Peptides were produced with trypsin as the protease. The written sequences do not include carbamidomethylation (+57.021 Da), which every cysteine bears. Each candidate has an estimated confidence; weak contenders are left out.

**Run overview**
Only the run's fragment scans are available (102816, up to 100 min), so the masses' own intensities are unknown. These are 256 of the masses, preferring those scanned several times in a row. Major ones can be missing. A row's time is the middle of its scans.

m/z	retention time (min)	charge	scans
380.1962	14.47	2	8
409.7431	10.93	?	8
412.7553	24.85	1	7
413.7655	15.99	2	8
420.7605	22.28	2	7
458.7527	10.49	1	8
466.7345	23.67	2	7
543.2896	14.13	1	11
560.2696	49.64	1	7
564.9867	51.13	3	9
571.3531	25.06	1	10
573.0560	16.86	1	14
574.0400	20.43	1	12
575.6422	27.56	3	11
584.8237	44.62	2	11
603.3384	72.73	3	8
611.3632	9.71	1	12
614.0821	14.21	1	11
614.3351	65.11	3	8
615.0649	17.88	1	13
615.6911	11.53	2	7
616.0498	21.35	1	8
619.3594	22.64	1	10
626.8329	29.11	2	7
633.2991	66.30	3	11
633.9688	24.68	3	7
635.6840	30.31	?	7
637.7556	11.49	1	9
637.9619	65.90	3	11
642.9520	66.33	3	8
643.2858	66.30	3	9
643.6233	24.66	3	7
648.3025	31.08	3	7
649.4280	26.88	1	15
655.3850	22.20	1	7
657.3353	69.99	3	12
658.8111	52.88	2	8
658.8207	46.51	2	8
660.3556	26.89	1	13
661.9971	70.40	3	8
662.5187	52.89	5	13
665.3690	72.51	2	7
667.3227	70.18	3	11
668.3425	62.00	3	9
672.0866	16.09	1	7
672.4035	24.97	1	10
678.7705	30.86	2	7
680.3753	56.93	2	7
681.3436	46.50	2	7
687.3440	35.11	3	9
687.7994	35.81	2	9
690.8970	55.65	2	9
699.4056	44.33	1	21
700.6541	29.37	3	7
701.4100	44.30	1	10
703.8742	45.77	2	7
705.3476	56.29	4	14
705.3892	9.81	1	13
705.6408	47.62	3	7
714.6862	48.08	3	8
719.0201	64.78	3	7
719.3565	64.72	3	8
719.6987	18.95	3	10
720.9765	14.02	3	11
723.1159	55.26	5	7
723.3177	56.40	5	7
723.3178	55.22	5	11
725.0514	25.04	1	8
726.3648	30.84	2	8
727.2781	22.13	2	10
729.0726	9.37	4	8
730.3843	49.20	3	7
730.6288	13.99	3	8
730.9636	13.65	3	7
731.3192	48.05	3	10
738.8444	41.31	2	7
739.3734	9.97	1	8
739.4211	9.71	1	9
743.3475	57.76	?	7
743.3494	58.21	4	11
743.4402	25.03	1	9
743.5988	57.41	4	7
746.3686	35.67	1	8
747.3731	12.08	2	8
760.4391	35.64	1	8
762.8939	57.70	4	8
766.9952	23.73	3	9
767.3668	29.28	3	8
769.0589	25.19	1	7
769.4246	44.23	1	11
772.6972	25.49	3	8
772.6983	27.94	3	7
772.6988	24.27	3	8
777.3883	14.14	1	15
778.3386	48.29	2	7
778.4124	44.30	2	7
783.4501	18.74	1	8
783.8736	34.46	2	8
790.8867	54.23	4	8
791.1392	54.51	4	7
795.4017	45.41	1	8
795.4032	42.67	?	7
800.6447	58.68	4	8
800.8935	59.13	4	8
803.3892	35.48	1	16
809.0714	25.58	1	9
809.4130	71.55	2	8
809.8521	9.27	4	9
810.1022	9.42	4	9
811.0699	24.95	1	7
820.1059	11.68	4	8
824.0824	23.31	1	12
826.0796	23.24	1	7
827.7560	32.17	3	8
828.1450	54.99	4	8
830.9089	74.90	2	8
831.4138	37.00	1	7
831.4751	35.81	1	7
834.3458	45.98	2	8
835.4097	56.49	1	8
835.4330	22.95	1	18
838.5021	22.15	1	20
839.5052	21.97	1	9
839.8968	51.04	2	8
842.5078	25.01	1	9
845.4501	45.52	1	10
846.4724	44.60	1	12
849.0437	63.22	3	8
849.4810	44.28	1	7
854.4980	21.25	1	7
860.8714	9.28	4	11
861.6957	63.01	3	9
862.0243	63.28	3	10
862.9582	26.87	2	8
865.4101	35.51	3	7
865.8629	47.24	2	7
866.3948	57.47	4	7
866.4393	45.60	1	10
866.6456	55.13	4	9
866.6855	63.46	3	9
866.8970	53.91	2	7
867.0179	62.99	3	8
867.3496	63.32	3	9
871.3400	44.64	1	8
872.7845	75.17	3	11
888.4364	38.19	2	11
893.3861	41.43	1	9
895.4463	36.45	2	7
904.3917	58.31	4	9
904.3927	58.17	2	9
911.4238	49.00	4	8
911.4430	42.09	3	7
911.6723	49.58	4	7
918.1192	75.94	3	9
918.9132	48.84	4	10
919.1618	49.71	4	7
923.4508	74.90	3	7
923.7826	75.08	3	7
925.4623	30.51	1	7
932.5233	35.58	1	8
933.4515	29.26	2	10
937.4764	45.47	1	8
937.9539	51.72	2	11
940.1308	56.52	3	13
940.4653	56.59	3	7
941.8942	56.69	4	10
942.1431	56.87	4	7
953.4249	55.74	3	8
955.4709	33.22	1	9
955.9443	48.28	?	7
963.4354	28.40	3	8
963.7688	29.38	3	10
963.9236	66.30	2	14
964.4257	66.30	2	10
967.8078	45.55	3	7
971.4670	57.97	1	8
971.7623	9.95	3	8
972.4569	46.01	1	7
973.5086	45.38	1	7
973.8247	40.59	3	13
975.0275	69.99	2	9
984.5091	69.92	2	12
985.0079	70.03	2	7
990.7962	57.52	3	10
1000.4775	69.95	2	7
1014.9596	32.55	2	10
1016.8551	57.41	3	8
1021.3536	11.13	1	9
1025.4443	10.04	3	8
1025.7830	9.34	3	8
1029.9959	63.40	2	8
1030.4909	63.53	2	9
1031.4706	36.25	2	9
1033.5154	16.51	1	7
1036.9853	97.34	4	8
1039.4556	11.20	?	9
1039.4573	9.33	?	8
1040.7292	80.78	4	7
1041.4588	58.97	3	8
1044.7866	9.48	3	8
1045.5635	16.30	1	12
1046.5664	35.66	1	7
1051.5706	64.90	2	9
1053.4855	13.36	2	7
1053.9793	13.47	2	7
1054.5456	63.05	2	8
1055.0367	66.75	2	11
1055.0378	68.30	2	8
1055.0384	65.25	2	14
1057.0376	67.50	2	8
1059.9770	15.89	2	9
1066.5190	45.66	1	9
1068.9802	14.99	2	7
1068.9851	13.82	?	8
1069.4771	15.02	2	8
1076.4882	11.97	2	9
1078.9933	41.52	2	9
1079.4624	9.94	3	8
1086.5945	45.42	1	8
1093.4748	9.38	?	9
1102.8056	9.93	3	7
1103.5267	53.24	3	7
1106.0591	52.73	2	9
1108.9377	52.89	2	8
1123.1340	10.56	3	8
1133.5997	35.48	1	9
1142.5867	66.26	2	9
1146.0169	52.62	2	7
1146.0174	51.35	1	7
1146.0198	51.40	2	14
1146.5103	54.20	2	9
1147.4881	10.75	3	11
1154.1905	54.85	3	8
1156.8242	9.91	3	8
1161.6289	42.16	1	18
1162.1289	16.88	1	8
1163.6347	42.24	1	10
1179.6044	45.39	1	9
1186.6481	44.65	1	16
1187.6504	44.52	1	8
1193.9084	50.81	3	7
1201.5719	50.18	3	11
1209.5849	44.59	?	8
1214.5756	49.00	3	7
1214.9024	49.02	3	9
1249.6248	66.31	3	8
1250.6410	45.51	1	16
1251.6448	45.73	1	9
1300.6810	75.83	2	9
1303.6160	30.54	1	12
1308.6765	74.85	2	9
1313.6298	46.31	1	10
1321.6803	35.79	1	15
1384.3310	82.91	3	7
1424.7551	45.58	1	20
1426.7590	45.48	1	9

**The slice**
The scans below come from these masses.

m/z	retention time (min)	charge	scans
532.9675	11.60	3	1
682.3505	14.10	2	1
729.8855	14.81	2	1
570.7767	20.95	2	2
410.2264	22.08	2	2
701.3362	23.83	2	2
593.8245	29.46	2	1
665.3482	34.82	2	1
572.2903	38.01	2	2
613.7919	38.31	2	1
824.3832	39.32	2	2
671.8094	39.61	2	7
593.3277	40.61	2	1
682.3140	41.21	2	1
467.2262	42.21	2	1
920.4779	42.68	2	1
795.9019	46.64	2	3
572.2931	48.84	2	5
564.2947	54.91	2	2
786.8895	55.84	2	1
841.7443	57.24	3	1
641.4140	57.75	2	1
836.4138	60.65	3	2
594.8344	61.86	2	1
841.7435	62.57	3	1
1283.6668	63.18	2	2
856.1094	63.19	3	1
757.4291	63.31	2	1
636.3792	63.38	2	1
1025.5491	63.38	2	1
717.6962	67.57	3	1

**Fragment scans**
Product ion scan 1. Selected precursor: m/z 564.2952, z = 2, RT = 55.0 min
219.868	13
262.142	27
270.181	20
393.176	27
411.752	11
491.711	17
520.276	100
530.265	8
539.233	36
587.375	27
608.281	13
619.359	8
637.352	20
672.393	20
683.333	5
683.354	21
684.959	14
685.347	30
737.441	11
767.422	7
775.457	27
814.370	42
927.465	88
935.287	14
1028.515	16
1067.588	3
Marked peaks: {"520.276": "y4", "539.233": "int(MYPF)", "683.333": "y5", "814.370": "y6", "927.465": "y7", "1028.515": "y8"}
Sequence: VTIMYPFEK
Estimated confidence: 99%
Other candidates: none

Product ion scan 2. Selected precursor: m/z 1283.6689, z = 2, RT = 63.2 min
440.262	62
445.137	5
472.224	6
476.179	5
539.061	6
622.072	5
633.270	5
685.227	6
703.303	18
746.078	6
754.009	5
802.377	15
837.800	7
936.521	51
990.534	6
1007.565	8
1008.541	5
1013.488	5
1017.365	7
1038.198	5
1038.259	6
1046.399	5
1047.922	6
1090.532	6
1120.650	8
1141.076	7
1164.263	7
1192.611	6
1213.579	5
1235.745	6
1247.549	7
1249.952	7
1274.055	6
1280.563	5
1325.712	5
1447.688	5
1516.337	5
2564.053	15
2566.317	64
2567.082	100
Marked peaks: {"440.262": "y4", "703.303": "b7", "802.377": "b8", "936.521": "y9", "990.534": "y10-17", "1007.565": "y10", "1120.650": "y11", "1141.076": "y22^2", "2566.317": "parent"}
Sequence: SVVCEGAVVESESILAPNSVVPPAR
Estimated confidence: 90%
Other candidates: none

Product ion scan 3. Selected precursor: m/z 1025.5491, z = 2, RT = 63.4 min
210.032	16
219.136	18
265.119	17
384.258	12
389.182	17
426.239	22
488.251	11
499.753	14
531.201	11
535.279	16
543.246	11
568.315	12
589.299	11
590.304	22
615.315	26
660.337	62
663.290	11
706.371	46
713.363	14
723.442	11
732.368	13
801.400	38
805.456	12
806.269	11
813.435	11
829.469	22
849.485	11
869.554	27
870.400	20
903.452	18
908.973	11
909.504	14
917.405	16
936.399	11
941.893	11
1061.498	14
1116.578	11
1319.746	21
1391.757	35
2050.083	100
Marked peaks: {"589.299": "b6", "660.337": "b7", "713.363": "b8-18", "829.469": "y17^2", "869.554": "y9", "903.452": "b10", "1319.746": "y13"}
Sequence: AYTGPVAAATYDGPTALVLAK
Estimated confidence: 90%
Other candidates: none

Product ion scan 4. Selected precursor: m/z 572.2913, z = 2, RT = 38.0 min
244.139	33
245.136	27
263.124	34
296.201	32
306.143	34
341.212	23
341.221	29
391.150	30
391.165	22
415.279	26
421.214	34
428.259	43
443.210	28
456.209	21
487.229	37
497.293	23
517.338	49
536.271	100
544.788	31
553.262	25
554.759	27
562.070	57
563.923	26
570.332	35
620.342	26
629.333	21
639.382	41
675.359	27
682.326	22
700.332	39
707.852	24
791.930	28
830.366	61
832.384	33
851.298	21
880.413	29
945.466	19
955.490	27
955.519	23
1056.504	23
Marked peaks: {"296.201": "b3-18", "536.271": "y4", "830.366": "y6"}
Sequence: VTIMYP[+15.9949]FEK
Estimated confidence: 30%
Other candidates: none

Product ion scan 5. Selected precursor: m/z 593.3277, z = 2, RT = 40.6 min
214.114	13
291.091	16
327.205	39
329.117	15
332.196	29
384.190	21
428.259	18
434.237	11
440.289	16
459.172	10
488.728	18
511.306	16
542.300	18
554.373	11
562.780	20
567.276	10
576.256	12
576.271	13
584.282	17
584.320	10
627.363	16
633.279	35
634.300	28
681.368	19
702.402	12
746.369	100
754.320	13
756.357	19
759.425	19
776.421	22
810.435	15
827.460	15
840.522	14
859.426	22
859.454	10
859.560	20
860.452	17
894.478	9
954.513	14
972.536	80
Marked peaks: {"327.205": "b3", "332.196": "y4", "440.289": "b4", "576.256": "y6", "584.320": "parent-18^2", "633.279": "y7", "746.369": "y8", "859.454": "y9", "954.513": "y10-18", "972.536": "y10"}
Sequence: NVLLLGEDGAGK
Estimated confidence: 99%
Other candidates: none

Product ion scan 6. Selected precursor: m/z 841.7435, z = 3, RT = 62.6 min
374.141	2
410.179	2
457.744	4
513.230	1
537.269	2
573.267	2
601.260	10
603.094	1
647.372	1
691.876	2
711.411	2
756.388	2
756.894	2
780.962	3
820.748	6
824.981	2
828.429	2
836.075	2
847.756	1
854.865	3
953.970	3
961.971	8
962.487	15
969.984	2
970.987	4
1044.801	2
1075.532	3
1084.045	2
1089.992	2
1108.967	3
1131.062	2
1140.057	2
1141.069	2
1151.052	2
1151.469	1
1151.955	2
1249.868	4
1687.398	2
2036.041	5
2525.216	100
Marked peaks: {"374.141": "b3", "573.267": "a5", "601.260": "b5", "691.876": "y11^2", "756.388": "y12^2", "756.894": "y12^2 iso1", "836.075": "parent-17^3", "961.971": "y16^2", "1075.532": "y18^2", "1131.062": "y19-18^2", "1140.057": "y19^2", "2036.041": "y17"}
Sequence: M[+15.9949]PENLPDAQEPLWDRAPLMQR
Estimated confidence: 90%
Other candidates: none

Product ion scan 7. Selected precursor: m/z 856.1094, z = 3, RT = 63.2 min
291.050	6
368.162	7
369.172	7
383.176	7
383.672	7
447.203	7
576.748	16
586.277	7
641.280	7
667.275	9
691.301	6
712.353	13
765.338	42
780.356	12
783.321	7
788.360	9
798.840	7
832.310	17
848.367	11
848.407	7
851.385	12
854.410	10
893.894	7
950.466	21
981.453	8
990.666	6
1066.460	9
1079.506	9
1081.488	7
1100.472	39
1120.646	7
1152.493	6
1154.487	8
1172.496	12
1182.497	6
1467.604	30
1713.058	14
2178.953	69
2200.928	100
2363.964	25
Marked peaks: {"1120.646": "y11"}
Sequence: SVVCEGAVVESESILAPNSVVPPAR
Estimated confidence: 60%
Other candidates: none

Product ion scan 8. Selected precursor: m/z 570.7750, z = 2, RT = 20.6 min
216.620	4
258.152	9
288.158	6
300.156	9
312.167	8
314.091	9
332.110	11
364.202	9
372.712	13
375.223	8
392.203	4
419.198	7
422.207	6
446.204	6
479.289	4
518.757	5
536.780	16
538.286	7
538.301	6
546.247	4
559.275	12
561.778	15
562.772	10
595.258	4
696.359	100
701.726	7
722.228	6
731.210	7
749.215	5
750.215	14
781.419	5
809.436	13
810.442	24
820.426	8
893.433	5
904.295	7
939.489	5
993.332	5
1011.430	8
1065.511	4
Marked peaks: {"300.156": "int(EIG)", "332.110": "b3", "375.223": "y3", "538.286": "y4", "561.778": "parent-18^2", "696.359": "y6", "809.436": "y7"}
Sequence: DSEIGTYVEK
Estimated confidence: 90%
Other candidates: none

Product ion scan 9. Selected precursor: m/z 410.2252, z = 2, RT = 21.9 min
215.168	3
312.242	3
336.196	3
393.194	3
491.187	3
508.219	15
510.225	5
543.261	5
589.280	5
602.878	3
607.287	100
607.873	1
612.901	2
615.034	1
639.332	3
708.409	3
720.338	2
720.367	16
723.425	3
Marked peaks: {"393.194": "y3", "491.187": "y4-17", "508.219": "y4", "589.280": "y5-18", "607.287": "y5", "720.367": "y6"}
Sequence: VLVDMSR
Estimated confidence: 99%
Other candidates: none

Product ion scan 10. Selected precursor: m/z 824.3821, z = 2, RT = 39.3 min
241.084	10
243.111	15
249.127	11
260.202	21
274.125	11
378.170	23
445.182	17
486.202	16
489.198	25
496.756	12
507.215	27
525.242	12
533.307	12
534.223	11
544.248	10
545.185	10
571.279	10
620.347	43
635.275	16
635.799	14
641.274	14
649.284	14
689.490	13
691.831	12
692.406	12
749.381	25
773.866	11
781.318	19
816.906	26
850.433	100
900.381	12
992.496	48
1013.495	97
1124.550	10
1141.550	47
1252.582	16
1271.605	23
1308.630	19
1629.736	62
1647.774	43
Marked peaks: {"249.127": "b2", "260.202": "y2", "274.125": "int(CI)", "378.170": "b3", "489.198": "b4-18", "507.215": "b4", "533.307": "y4", "534.223": "int(FEEQ)", "571.279": "y9^2", "620.347": "y5", "635.275": "b5", "635.799": "y10^2", "749.381": "y6", "773.866": "y12^2", "781.318": "b6-17", "850.433": "y7", "1013.495": "y8", "1124.550": "y9-17", "1141.550": "y9", "1252.582": "y10-18"}
Sequence: TFEEQYTESCIIK
Estimated confidence: 99%
Other candidates: none

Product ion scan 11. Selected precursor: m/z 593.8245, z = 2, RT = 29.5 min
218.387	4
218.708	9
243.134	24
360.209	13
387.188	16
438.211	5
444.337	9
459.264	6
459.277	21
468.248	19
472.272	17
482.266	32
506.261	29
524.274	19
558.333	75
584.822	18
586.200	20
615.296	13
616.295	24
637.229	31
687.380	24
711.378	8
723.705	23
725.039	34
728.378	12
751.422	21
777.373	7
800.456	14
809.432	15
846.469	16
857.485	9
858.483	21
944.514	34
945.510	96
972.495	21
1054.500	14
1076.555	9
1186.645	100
Marked peaks: {"243.134": "b2", "387.188": "b4", "459.264": "y4", "482.266": "b5-18", "558.333": "y5", "584.822": "parent-18^2", "687.380": "y6", "728.378": "b7", "800.456": "y7", "809.432": "b8-18", "857.485": "y8", "944.514": "y9", "1186.645": "parent"}
Sequence: LESGLEVVGQR
Estimated confidence: 99%
Other candidates: none

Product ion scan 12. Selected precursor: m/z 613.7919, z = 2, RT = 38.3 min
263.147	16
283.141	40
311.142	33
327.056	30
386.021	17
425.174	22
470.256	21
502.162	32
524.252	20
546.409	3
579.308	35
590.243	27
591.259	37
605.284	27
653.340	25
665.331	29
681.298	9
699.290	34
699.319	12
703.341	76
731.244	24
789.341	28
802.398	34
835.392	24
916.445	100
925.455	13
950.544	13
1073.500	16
Marked peaks: {"283.141": "a2", "311.142": "b2", "425.174": "b3", "524.252": "b4", "590.243": "y5", "605.284": "parent-17^2", "703.341": "y6", "802.398": "y7", "916.445": "y8"}
Sequence: YFNVLNDEGR
Estimated confidence: 75%
Other candidates: none

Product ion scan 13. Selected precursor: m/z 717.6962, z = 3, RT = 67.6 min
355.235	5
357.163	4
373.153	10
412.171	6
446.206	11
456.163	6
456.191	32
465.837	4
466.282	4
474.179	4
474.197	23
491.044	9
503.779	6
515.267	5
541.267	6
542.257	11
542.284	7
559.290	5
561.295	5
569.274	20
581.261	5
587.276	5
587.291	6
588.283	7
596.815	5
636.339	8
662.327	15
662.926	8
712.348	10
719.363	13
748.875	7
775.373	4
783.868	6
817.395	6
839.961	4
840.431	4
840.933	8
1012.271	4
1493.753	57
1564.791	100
Marked peaks: {"355.235": "int(IAGL)", "373.153": "b3", "446.206": "a4", "456.191": "b4-18", "466.282": "y3", "474.197": "b4", "503.779": "y8^2", "559.290": "a5", "569.274": "b5-18", "587.276": "b5", "588.283": "y10-17^2", "596.815": "y10^2", "662.327": "y11^2", "1493.753": "y13", "1564.791": "y14"}
Sequence: [-17.0265]-QFNTIAGLMEGTARPDYKR
Estimated confidence: 90%
Other candidates: none

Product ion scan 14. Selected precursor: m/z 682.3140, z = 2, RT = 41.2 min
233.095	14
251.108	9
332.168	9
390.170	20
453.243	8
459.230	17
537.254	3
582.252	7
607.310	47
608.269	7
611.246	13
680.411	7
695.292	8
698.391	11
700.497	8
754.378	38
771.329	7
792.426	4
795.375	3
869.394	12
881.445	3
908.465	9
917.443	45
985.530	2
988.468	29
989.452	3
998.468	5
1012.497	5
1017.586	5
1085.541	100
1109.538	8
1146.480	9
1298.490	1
Marked peaks: {"390.170": "int(PEY)", "459.230": "y7^2", "607.310": "y5", "754.378": "y6", "917.443": "y7", "1085.541": "y9", "1146.480": "b9"}
Sequence: YDPAYFPEYAK
Estimated confidence: 99%
Other candidates: none

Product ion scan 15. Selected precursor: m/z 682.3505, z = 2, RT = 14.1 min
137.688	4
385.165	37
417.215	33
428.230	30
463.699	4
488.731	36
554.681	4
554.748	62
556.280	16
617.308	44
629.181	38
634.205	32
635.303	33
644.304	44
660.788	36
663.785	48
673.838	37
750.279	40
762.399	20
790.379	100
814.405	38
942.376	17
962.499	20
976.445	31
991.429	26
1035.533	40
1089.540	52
Marked peaks: {"428.230": "b4", "488.731": "b9^2", "556.280": "b5", "673.838": "parent-17^2", "790.379": "b7", "976.445": "b9", "1089.540": "b10"}
Sequence: RAAEQYAADLQK
Estimated confidence: 90%
Other candidates: none

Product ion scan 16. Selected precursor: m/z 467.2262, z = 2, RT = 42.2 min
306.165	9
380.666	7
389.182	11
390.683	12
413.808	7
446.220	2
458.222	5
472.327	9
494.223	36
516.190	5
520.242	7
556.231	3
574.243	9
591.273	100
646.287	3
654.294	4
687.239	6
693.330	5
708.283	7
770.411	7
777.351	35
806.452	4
Marked peaks: {"306.165": "y2", "380.666": "y6-17^2", "389.182": "y6^2", "458.222": "parent-18^2", "494.223": "y4", "574.243": "y5-17", "591.273": "y5", "777.351": "y6"}
Sequence: GVWPGMMR
Estimated confidence: 99%
Other candidates: none

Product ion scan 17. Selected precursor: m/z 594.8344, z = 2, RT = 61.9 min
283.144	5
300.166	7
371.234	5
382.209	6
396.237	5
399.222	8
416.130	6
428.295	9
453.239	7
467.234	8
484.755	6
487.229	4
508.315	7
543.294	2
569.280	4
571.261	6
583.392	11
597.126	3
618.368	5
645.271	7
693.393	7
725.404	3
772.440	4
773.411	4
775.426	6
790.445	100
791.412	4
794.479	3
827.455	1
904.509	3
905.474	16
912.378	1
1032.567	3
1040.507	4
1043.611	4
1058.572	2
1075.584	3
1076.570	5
Marked peaks: {"399.222": "b4", "453.239": "y8^2", "508.315": "y4", "543.294": "int(PGQLF)", "618.368": "y5-18", "693.393": "y6", "772.440": "y7-18", "773.411": "y7-17", "790.445": "y7", "905.474": "y8", "1075.584": "y10"}
Sequence: LGIDPGQLFTK
Estimated confidence: 99%
Other candidates: none

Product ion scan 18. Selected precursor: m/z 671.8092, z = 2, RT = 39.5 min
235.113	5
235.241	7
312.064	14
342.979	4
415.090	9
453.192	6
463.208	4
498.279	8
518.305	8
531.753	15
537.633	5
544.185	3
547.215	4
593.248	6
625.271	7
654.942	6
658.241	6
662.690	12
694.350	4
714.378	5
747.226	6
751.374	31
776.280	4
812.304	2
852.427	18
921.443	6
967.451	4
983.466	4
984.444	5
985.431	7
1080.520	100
Marked peaks: {"531.753": "y9-18^2", "694.350": "y5", "751.374": "y6", "852.427": "y7", "983.466": "y8", "1080.520": "y9"}
Sequence: DFPMTGYQEVR
Estimated confidence: 99%
Other candidates: none

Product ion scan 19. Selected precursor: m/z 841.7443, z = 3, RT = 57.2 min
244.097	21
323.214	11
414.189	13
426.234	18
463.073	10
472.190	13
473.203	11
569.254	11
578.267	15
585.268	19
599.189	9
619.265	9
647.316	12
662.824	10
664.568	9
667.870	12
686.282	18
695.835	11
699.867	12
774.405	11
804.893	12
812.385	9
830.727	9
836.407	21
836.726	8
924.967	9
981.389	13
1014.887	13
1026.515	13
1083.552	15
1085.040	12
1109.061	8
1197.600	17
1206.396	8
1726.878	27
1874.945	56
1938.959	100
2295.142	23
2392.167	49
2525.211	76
Marked peaks: {"472.190": "b4", "585.268": "b5", "667.870": "y11-64^2", "699.867": "y11^2", "1026.515": "y17^2", "1083.552": "y18^2", "1726.878": "y14", "1938.959": "y16", "2295.142": "y19", "2392.167": "y20"}
Sequence: MPENLPDAQEPLWDRAPLM[+15.9949]QR
Estimated confidence: 85%
Other candidates: none

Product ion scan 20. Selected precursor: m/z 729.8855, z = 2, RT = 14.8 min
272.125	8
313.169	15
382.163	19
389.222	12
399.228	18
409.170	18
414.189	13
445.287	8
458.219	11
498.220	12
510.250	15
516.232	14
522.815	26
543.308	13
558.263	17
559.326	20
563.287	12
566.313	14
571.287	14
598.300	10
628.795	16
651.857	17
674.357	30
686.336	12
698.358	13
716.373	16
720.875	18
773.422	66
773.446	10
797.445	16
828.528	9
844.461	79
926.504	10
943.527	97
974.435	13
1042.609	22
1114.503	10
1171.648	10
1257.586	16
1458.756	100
Marked peaks: {"445.287": "y4", "498.220": "b5-18", "516.232": "b5", "559.326": "y5", "674.357": "y6", "686.336": "b7", "720.875": "parent-18^2", "773.422": "y7", "844.461": "y8", "926.504": "y9-17", "943.527": "y9", "1042.609": "y10", "1171.648": "y11", "1458.756": "parent"}
Sequence: ASEEVVAVDNAARK
Estimated confidence: 99%
Other candidates: none

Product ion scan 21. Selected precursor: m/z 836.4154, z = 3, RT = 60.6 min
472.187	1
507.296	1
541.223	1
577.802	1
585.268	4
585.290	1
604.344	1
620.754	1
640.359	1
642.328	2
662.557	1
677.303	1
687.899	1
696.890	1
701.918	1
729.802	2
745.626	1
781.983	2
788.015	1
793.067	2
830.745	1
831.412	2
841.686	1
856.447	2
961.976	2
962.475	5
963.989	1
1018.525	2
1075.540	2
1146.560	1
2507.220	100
Against scan 6, this peptide measures about 15.98 Da lighter. Shared peaks include that scan's y16^2 and y18^2. Moved by the same mass: scan 6's b5 to 585.268.
Marked peaks: {"472.187": "b4", "577.802": "y9-18^2", "585.268": "b5", "961.976": "y16^2", "1018.525": "y17^2", "1075.540": "y18^2", "2507.220": "parent"}
Sequence: MPENLPDAQEPLWDRAPLMQR
Estimated confidence: 60%
Other candidates: none

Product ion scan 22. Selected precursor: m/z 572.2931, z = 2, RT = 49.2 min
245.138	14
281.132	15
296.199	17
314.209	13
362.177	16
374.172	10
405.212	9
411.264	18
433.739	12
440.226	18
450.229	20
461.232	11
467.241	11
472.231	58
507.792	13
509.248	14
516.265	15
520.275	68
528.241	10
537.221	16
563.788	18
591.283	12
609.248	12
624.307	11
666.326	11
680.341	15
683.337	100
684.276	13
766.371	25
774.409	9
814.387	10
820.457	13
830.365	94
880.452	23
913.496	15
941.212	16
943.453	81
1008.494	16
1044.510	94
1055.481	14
Against scan 1, this peptide measures about 16.00 Da heavier. The peaks in common include that scan's y4 and y5. Shifted by that mass: that scan's y6 to 830.365, y7 to 943.453, y8 to 1044.510.
Marked peaks: {"296.199": "b3-18", "314.209": "b3", "374.172": "int(PFE)", "405.212": "y3-18", "472.231": "y7^2", "520.275": "y4", "563.788": "parent-17^2", "624.307": "b5", "666.326": "y5-17", "683.337": "y5", "766.371": "y6-64", "830.365": "y6", "943.453": "y7", "1044.510": "y8"}
Sequence: VTIM[+15.9949]YPFEK
Estimated confidence: 99%
Other candidates: none

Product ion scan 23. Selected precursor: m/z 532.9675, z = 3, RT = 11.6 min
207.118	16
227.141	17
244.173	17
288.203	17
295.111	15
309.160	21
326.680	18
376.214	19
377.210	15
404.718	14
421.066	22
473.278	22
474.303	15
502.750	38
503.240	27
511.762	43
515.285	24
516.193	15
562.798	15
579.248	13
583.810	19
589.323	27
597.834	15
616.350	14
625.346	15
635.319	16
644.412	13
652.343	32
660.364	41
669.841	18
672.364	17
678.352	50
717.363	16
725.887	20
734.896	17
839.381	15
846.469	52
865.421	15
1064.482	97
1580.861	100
Marked peaks: {"326.680": "b6^2", "376.214": "b7^2", "473.278": "y10^2", "474.303": "y5", "515.285": "b5", "589.323": "y6", "635.319": "b6-17", "652.343": "b6", "660.364": "y7", "669.841": "y14-17^2", "678.352": "y14^2", "717.363": "b15-17^2", "725.887": "b15^2", "734.896": "y15^2", "846.469": "y9"}
Sequence: KLTGDHVSVADAAGKK
Estimated confidence: 90%
Other candidates: none

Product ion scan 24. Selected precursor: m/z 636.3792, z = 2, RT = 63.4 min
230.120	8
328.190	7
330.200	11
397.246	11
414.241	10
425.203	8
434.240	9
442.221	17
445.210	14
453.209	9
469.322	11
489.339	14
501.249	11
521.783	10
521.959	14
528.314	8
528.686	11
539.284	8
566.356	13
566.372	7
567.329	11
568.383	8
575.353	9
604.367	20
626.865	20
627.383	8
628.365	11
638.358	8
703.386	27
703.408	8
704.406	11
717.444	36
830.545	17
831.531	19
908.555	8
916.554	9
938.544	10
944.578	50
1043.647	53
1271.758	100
Marked peaks: {"328.190": "b3", "425.203": "b4-17", "442.221": "b4", "489.339": "y4", "604.367": "y5", "627.383": "parent-18^2", "717.444": "y6", "830.545": "y7", "944.578": "y8", "1043.647": "y9", "1271.758": "parent"}
Sequence: DIVNILDTIKK
Estimated confidence: 99%
Other candidates: none

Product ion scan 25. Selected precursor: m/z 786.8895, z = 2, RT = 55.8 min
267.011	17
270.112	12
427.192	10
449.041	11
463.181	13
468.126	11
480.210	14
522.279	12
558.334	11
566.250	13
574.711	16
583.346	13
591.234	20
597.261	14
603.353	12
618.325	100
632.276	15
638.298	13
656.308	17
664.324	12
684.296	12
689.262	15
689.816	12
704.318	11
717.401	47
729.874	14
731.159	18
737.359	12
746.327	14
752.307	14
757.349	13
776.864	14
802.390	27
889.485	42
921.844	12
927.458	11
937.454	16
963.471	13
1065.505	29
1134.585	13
Marked peaks: {"618.325": "y5", "656.308": "a6", "684.296": "b6", "717.401": "y6", "737.359": "y13^2", "889.485": "y8", "937.454": "b9-18"}
Sequence: VCVD[-18.0106]EVTAVPTLCK
Estimated confidence: 30%
Other candidates: VCVDE[-18.0106]VTAVPTLCK 5%
Positional isomers that this scan does not fully resolve.

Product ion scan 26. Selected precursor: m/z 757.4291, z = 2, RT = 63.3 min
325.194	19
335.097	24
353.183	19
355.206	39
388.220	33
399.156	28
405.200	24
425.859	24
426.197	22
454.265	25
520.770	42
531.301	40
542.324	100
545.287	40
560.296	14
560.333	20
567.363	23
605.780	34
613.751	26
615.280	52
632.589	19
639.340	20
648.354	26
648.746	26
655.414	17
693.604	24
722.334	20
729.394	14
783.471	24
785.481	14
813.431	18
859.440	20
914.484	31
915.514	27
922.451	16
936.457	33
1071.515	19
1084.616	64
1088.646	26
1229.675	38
Marked peaks: {"542.324": "y5", "655.414": "y6", "783.471": "y7", "859.440": "b9", "1084.616": "y10"}
Sequence: TALGSGLMQLGLQPK
Estimated confidence: 90%
Other candidates: none

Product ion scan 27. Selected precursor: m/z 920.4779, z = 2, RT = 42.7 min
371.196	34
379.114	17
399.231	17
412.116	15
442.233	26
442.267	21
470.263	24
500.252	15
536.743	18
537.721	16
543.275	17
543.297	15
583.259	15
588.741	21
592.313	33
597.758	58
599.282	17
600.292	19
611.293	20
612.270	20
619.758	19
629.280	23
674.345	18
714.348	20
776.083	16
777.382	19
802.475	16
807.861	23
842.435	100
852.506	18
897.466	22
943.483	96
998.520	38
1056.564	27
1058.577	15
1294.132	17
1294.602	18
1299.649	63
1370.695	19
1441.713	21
Marked peaks: {"399.231": "b4", "442.267": "a5", "470.263": "b5", "777.382": "y16-17^2", "842.435": "y8", "897.466": "b10", "943.483": "y9", "998.520": "b11", "1056.564": "y10", "1299.649": "y13", "1370.695": "y14", "1441.713": "y15"}
Sequence: AVVEAAN[+0.9840]GALTPEADAALR
Estimated confidence: 85%
Other candidates: none

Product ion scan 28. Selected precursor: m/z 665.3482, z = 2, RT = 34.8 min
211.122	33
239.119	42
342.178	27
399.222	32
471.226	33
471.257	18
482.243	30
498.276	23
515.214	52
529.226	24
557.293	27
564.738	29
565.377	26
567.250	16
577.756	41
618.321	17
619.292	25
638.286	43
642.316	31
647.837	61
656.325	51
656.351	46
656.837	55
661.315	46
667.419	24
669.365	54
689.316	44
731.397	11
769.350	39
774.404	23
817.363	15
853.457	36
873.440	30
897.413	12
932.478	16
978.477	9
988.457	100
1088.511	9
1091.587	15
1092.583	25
Marked peaks: {"211.122": "a2", "399.222": "int(LPST)", "656.351": "parent-18^2", "656.837": "parent-17^2", "661.315": "y6", "669.365": "b6", "774.404": "y7", "853.457": "b8", "978.477": "y9", "1091.587": "y10"}
Sequence: HTLGFLPSTNDK
Estimated confidence: 90%
Other candidates: none

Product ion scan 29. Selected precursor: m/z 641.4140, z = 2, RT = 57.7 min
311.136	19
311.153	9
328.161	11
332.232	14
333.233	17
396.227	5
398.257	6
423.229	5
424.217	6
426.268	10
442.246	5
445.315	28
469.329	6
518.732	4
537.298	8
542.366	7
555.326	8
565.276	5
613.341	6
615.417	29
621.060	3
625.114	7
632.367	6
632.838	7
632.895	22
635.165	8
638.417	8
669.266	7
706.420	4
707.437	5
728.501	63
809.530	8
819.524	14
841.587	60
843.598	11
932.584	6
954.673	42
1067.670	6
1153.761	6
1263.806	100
Marked peaks: {"311.136": "b3-17", "328.161": "b3", "332.232": "y3", "423.229": "b4-18", "424.217": "b4-17", "426.268": "int(AQLL)", "445.315": "y4", "469.329": "y9-17^2", "537.298": "b5-17", "615.417": "y6", "632.895": "parent-17^2", "706.420": "b7-18", "728.501": "y7", "841.587": "y8", "932.584": "b9-18", "954.673": "y9", "1153.761": "y11"}
Sequence: QAQLLLGIIGKK
Estimated confidence: 99%
Other candidates: none

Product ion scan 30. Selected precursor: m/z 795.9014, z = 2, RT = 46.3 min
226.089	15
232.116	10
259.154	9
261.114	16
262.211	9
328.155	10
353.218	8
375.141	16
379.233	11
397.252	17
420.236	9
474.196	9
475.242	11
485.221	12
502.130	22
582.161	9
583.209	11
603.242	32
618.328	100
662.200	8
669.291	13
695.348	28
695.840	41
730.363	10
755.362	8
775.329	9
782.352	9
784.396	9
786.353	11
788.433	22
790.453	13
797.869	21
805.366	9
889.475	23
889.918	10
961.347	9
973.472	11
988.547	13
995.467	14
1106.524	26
Marked peaks: {"232.116": "a2", "474.196": "b4", "603.242": "b5", "618.328": "y5", "788.433": "y7", "889.475": "y8", "973.472": "b9", "988.547": "y9"}
Sequence: VCVDEVTAVPTLCK
Estimated confidence: 90%
Other candidates: none

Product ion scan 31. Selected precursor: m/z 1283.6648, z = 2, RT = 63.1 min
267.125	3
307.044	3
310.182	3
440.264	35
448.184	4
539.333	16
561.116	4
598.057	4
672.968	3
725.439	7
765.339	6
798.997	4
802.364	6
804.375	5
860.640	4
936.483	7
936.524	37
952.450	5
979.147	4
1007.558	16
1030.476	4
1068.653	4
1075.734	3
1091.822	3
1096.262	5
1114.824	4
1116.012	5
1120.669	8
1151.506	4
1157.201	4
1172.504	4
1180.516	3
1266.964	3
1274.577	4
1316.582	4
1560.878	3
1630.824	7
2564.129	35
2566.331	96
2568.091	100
Same precursor as scan 2 and at about the same time. Recurring here: that scan's b8, y4, y9, y10 and y11.
Marked peaks: {"440.264": "y4", "539.333": "y5", "725.439": "y7", "802.364": "b8", "936.524": "y9", "1007.558": "y10", "1030.476": "b10", "1120.669": "y11", "1630.824": "b16", "2566.331": "parent"}
Sequence: SVVCEGAVVESESILAPNSVVPPAR
Estimated confidence: 90%
Other candidates: none

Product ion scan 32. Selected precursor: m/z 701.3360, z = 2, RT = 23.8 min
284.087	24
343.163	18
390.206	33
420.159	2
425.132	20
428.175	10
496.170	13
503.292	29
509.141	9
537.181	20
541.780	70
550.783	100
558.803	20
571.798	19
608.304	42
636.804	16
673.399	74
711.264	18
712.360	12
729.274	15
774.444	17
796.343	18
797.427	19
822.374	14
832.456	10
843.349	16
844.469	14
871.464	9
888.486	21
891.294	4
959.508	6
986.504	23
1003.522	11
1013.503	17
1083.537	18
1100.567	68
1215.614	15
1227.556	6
Marked peaks: {"284.087": "b3-18", "390.206": "y3", "428.175": "int(PDNT)", "496.170": "b5-18", "503.292": "y4", "541.780": "y10-18^2", "550.783": "y10^2", "608.304": "y11^2", "673.399": "y6", "711.264": "b7-18", "729.274": "b7", "774.444": "y7", "871.464": "y8-17", "888.486": "y8", "986.504": "y9-17", "1003.522": "y9", "1083.537": "y10-17", "1100.567": "y10", "1215.614": "y11", "1227.556": "b12"}
Sequence: DADPDNTGLLSQR
Estimated confidence: 99%
Other candidates: none

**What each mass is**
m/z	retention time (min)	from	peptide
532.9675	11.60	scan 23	KLTGDHVSVADAAGKK
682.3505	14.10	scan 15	RAAEQYAADLQK
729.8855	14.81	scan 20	ASEEVVAVDNAARK
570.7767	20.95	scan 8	DSEIGTYVEK
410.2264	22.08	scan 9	VLVDMSR
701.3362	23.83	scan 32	DADPDNTGLLSQR
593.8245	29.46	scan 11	LESGLEVVGQR
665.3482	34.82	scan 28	HTLGFLPSTNDK
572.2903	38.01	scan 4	VTIMYP[+15.9949]FEK (only a guess)
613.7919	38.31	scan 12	YFNVLNDEGR (uncertain)
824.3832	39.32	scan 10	TFEEQYTESCIIK
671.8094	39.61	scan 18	DFPMTGYQEVR
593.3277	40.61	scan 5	NVLLLGEDGAGK
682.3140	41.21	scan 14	YDPAYFPEYAK
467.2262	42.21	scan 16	GVWPGMMR
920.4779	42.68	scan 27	AVVEAAN[+0.9840]GALTPEADAALR
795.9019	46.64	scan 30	VCVDEVTAVPTLCK
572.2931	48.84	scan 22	VTIM[+15.9949]YPFEK
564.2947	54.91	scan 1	VTIMYPFEK
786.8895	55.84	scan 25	VCVD[-18.0106]EVTAVPTLCK (only a guess)
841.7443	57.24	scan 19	MPENLPDAQEPLWDRAPLM[+15.9949]QR
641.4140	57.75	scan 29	QAQLLLGIIGKK
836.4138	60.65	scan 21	MPENLPDAQEPLWDRAPLMQR (uncertain)
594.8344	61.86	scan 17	LGIDPGQLFTK
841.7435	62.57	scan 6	M[+15.9949]PENLPDAQEPLWDRAPLMQR
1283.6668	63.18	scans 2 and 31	SVVCEGAVVESESILAPNSVVPPAR
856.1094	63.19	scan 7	SVVCEGAVVESESILAPNSVVPPAR (uncertain)
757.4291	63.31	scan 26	TALGSGLMQLGLQPK
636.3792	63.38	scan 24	DIVNILDTIKK
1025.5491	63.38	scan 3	AYTGPVAAATYDGPTALVLAK
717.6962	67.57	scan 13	[-17.0265]-QFNTIAGLMEGTARPDYKR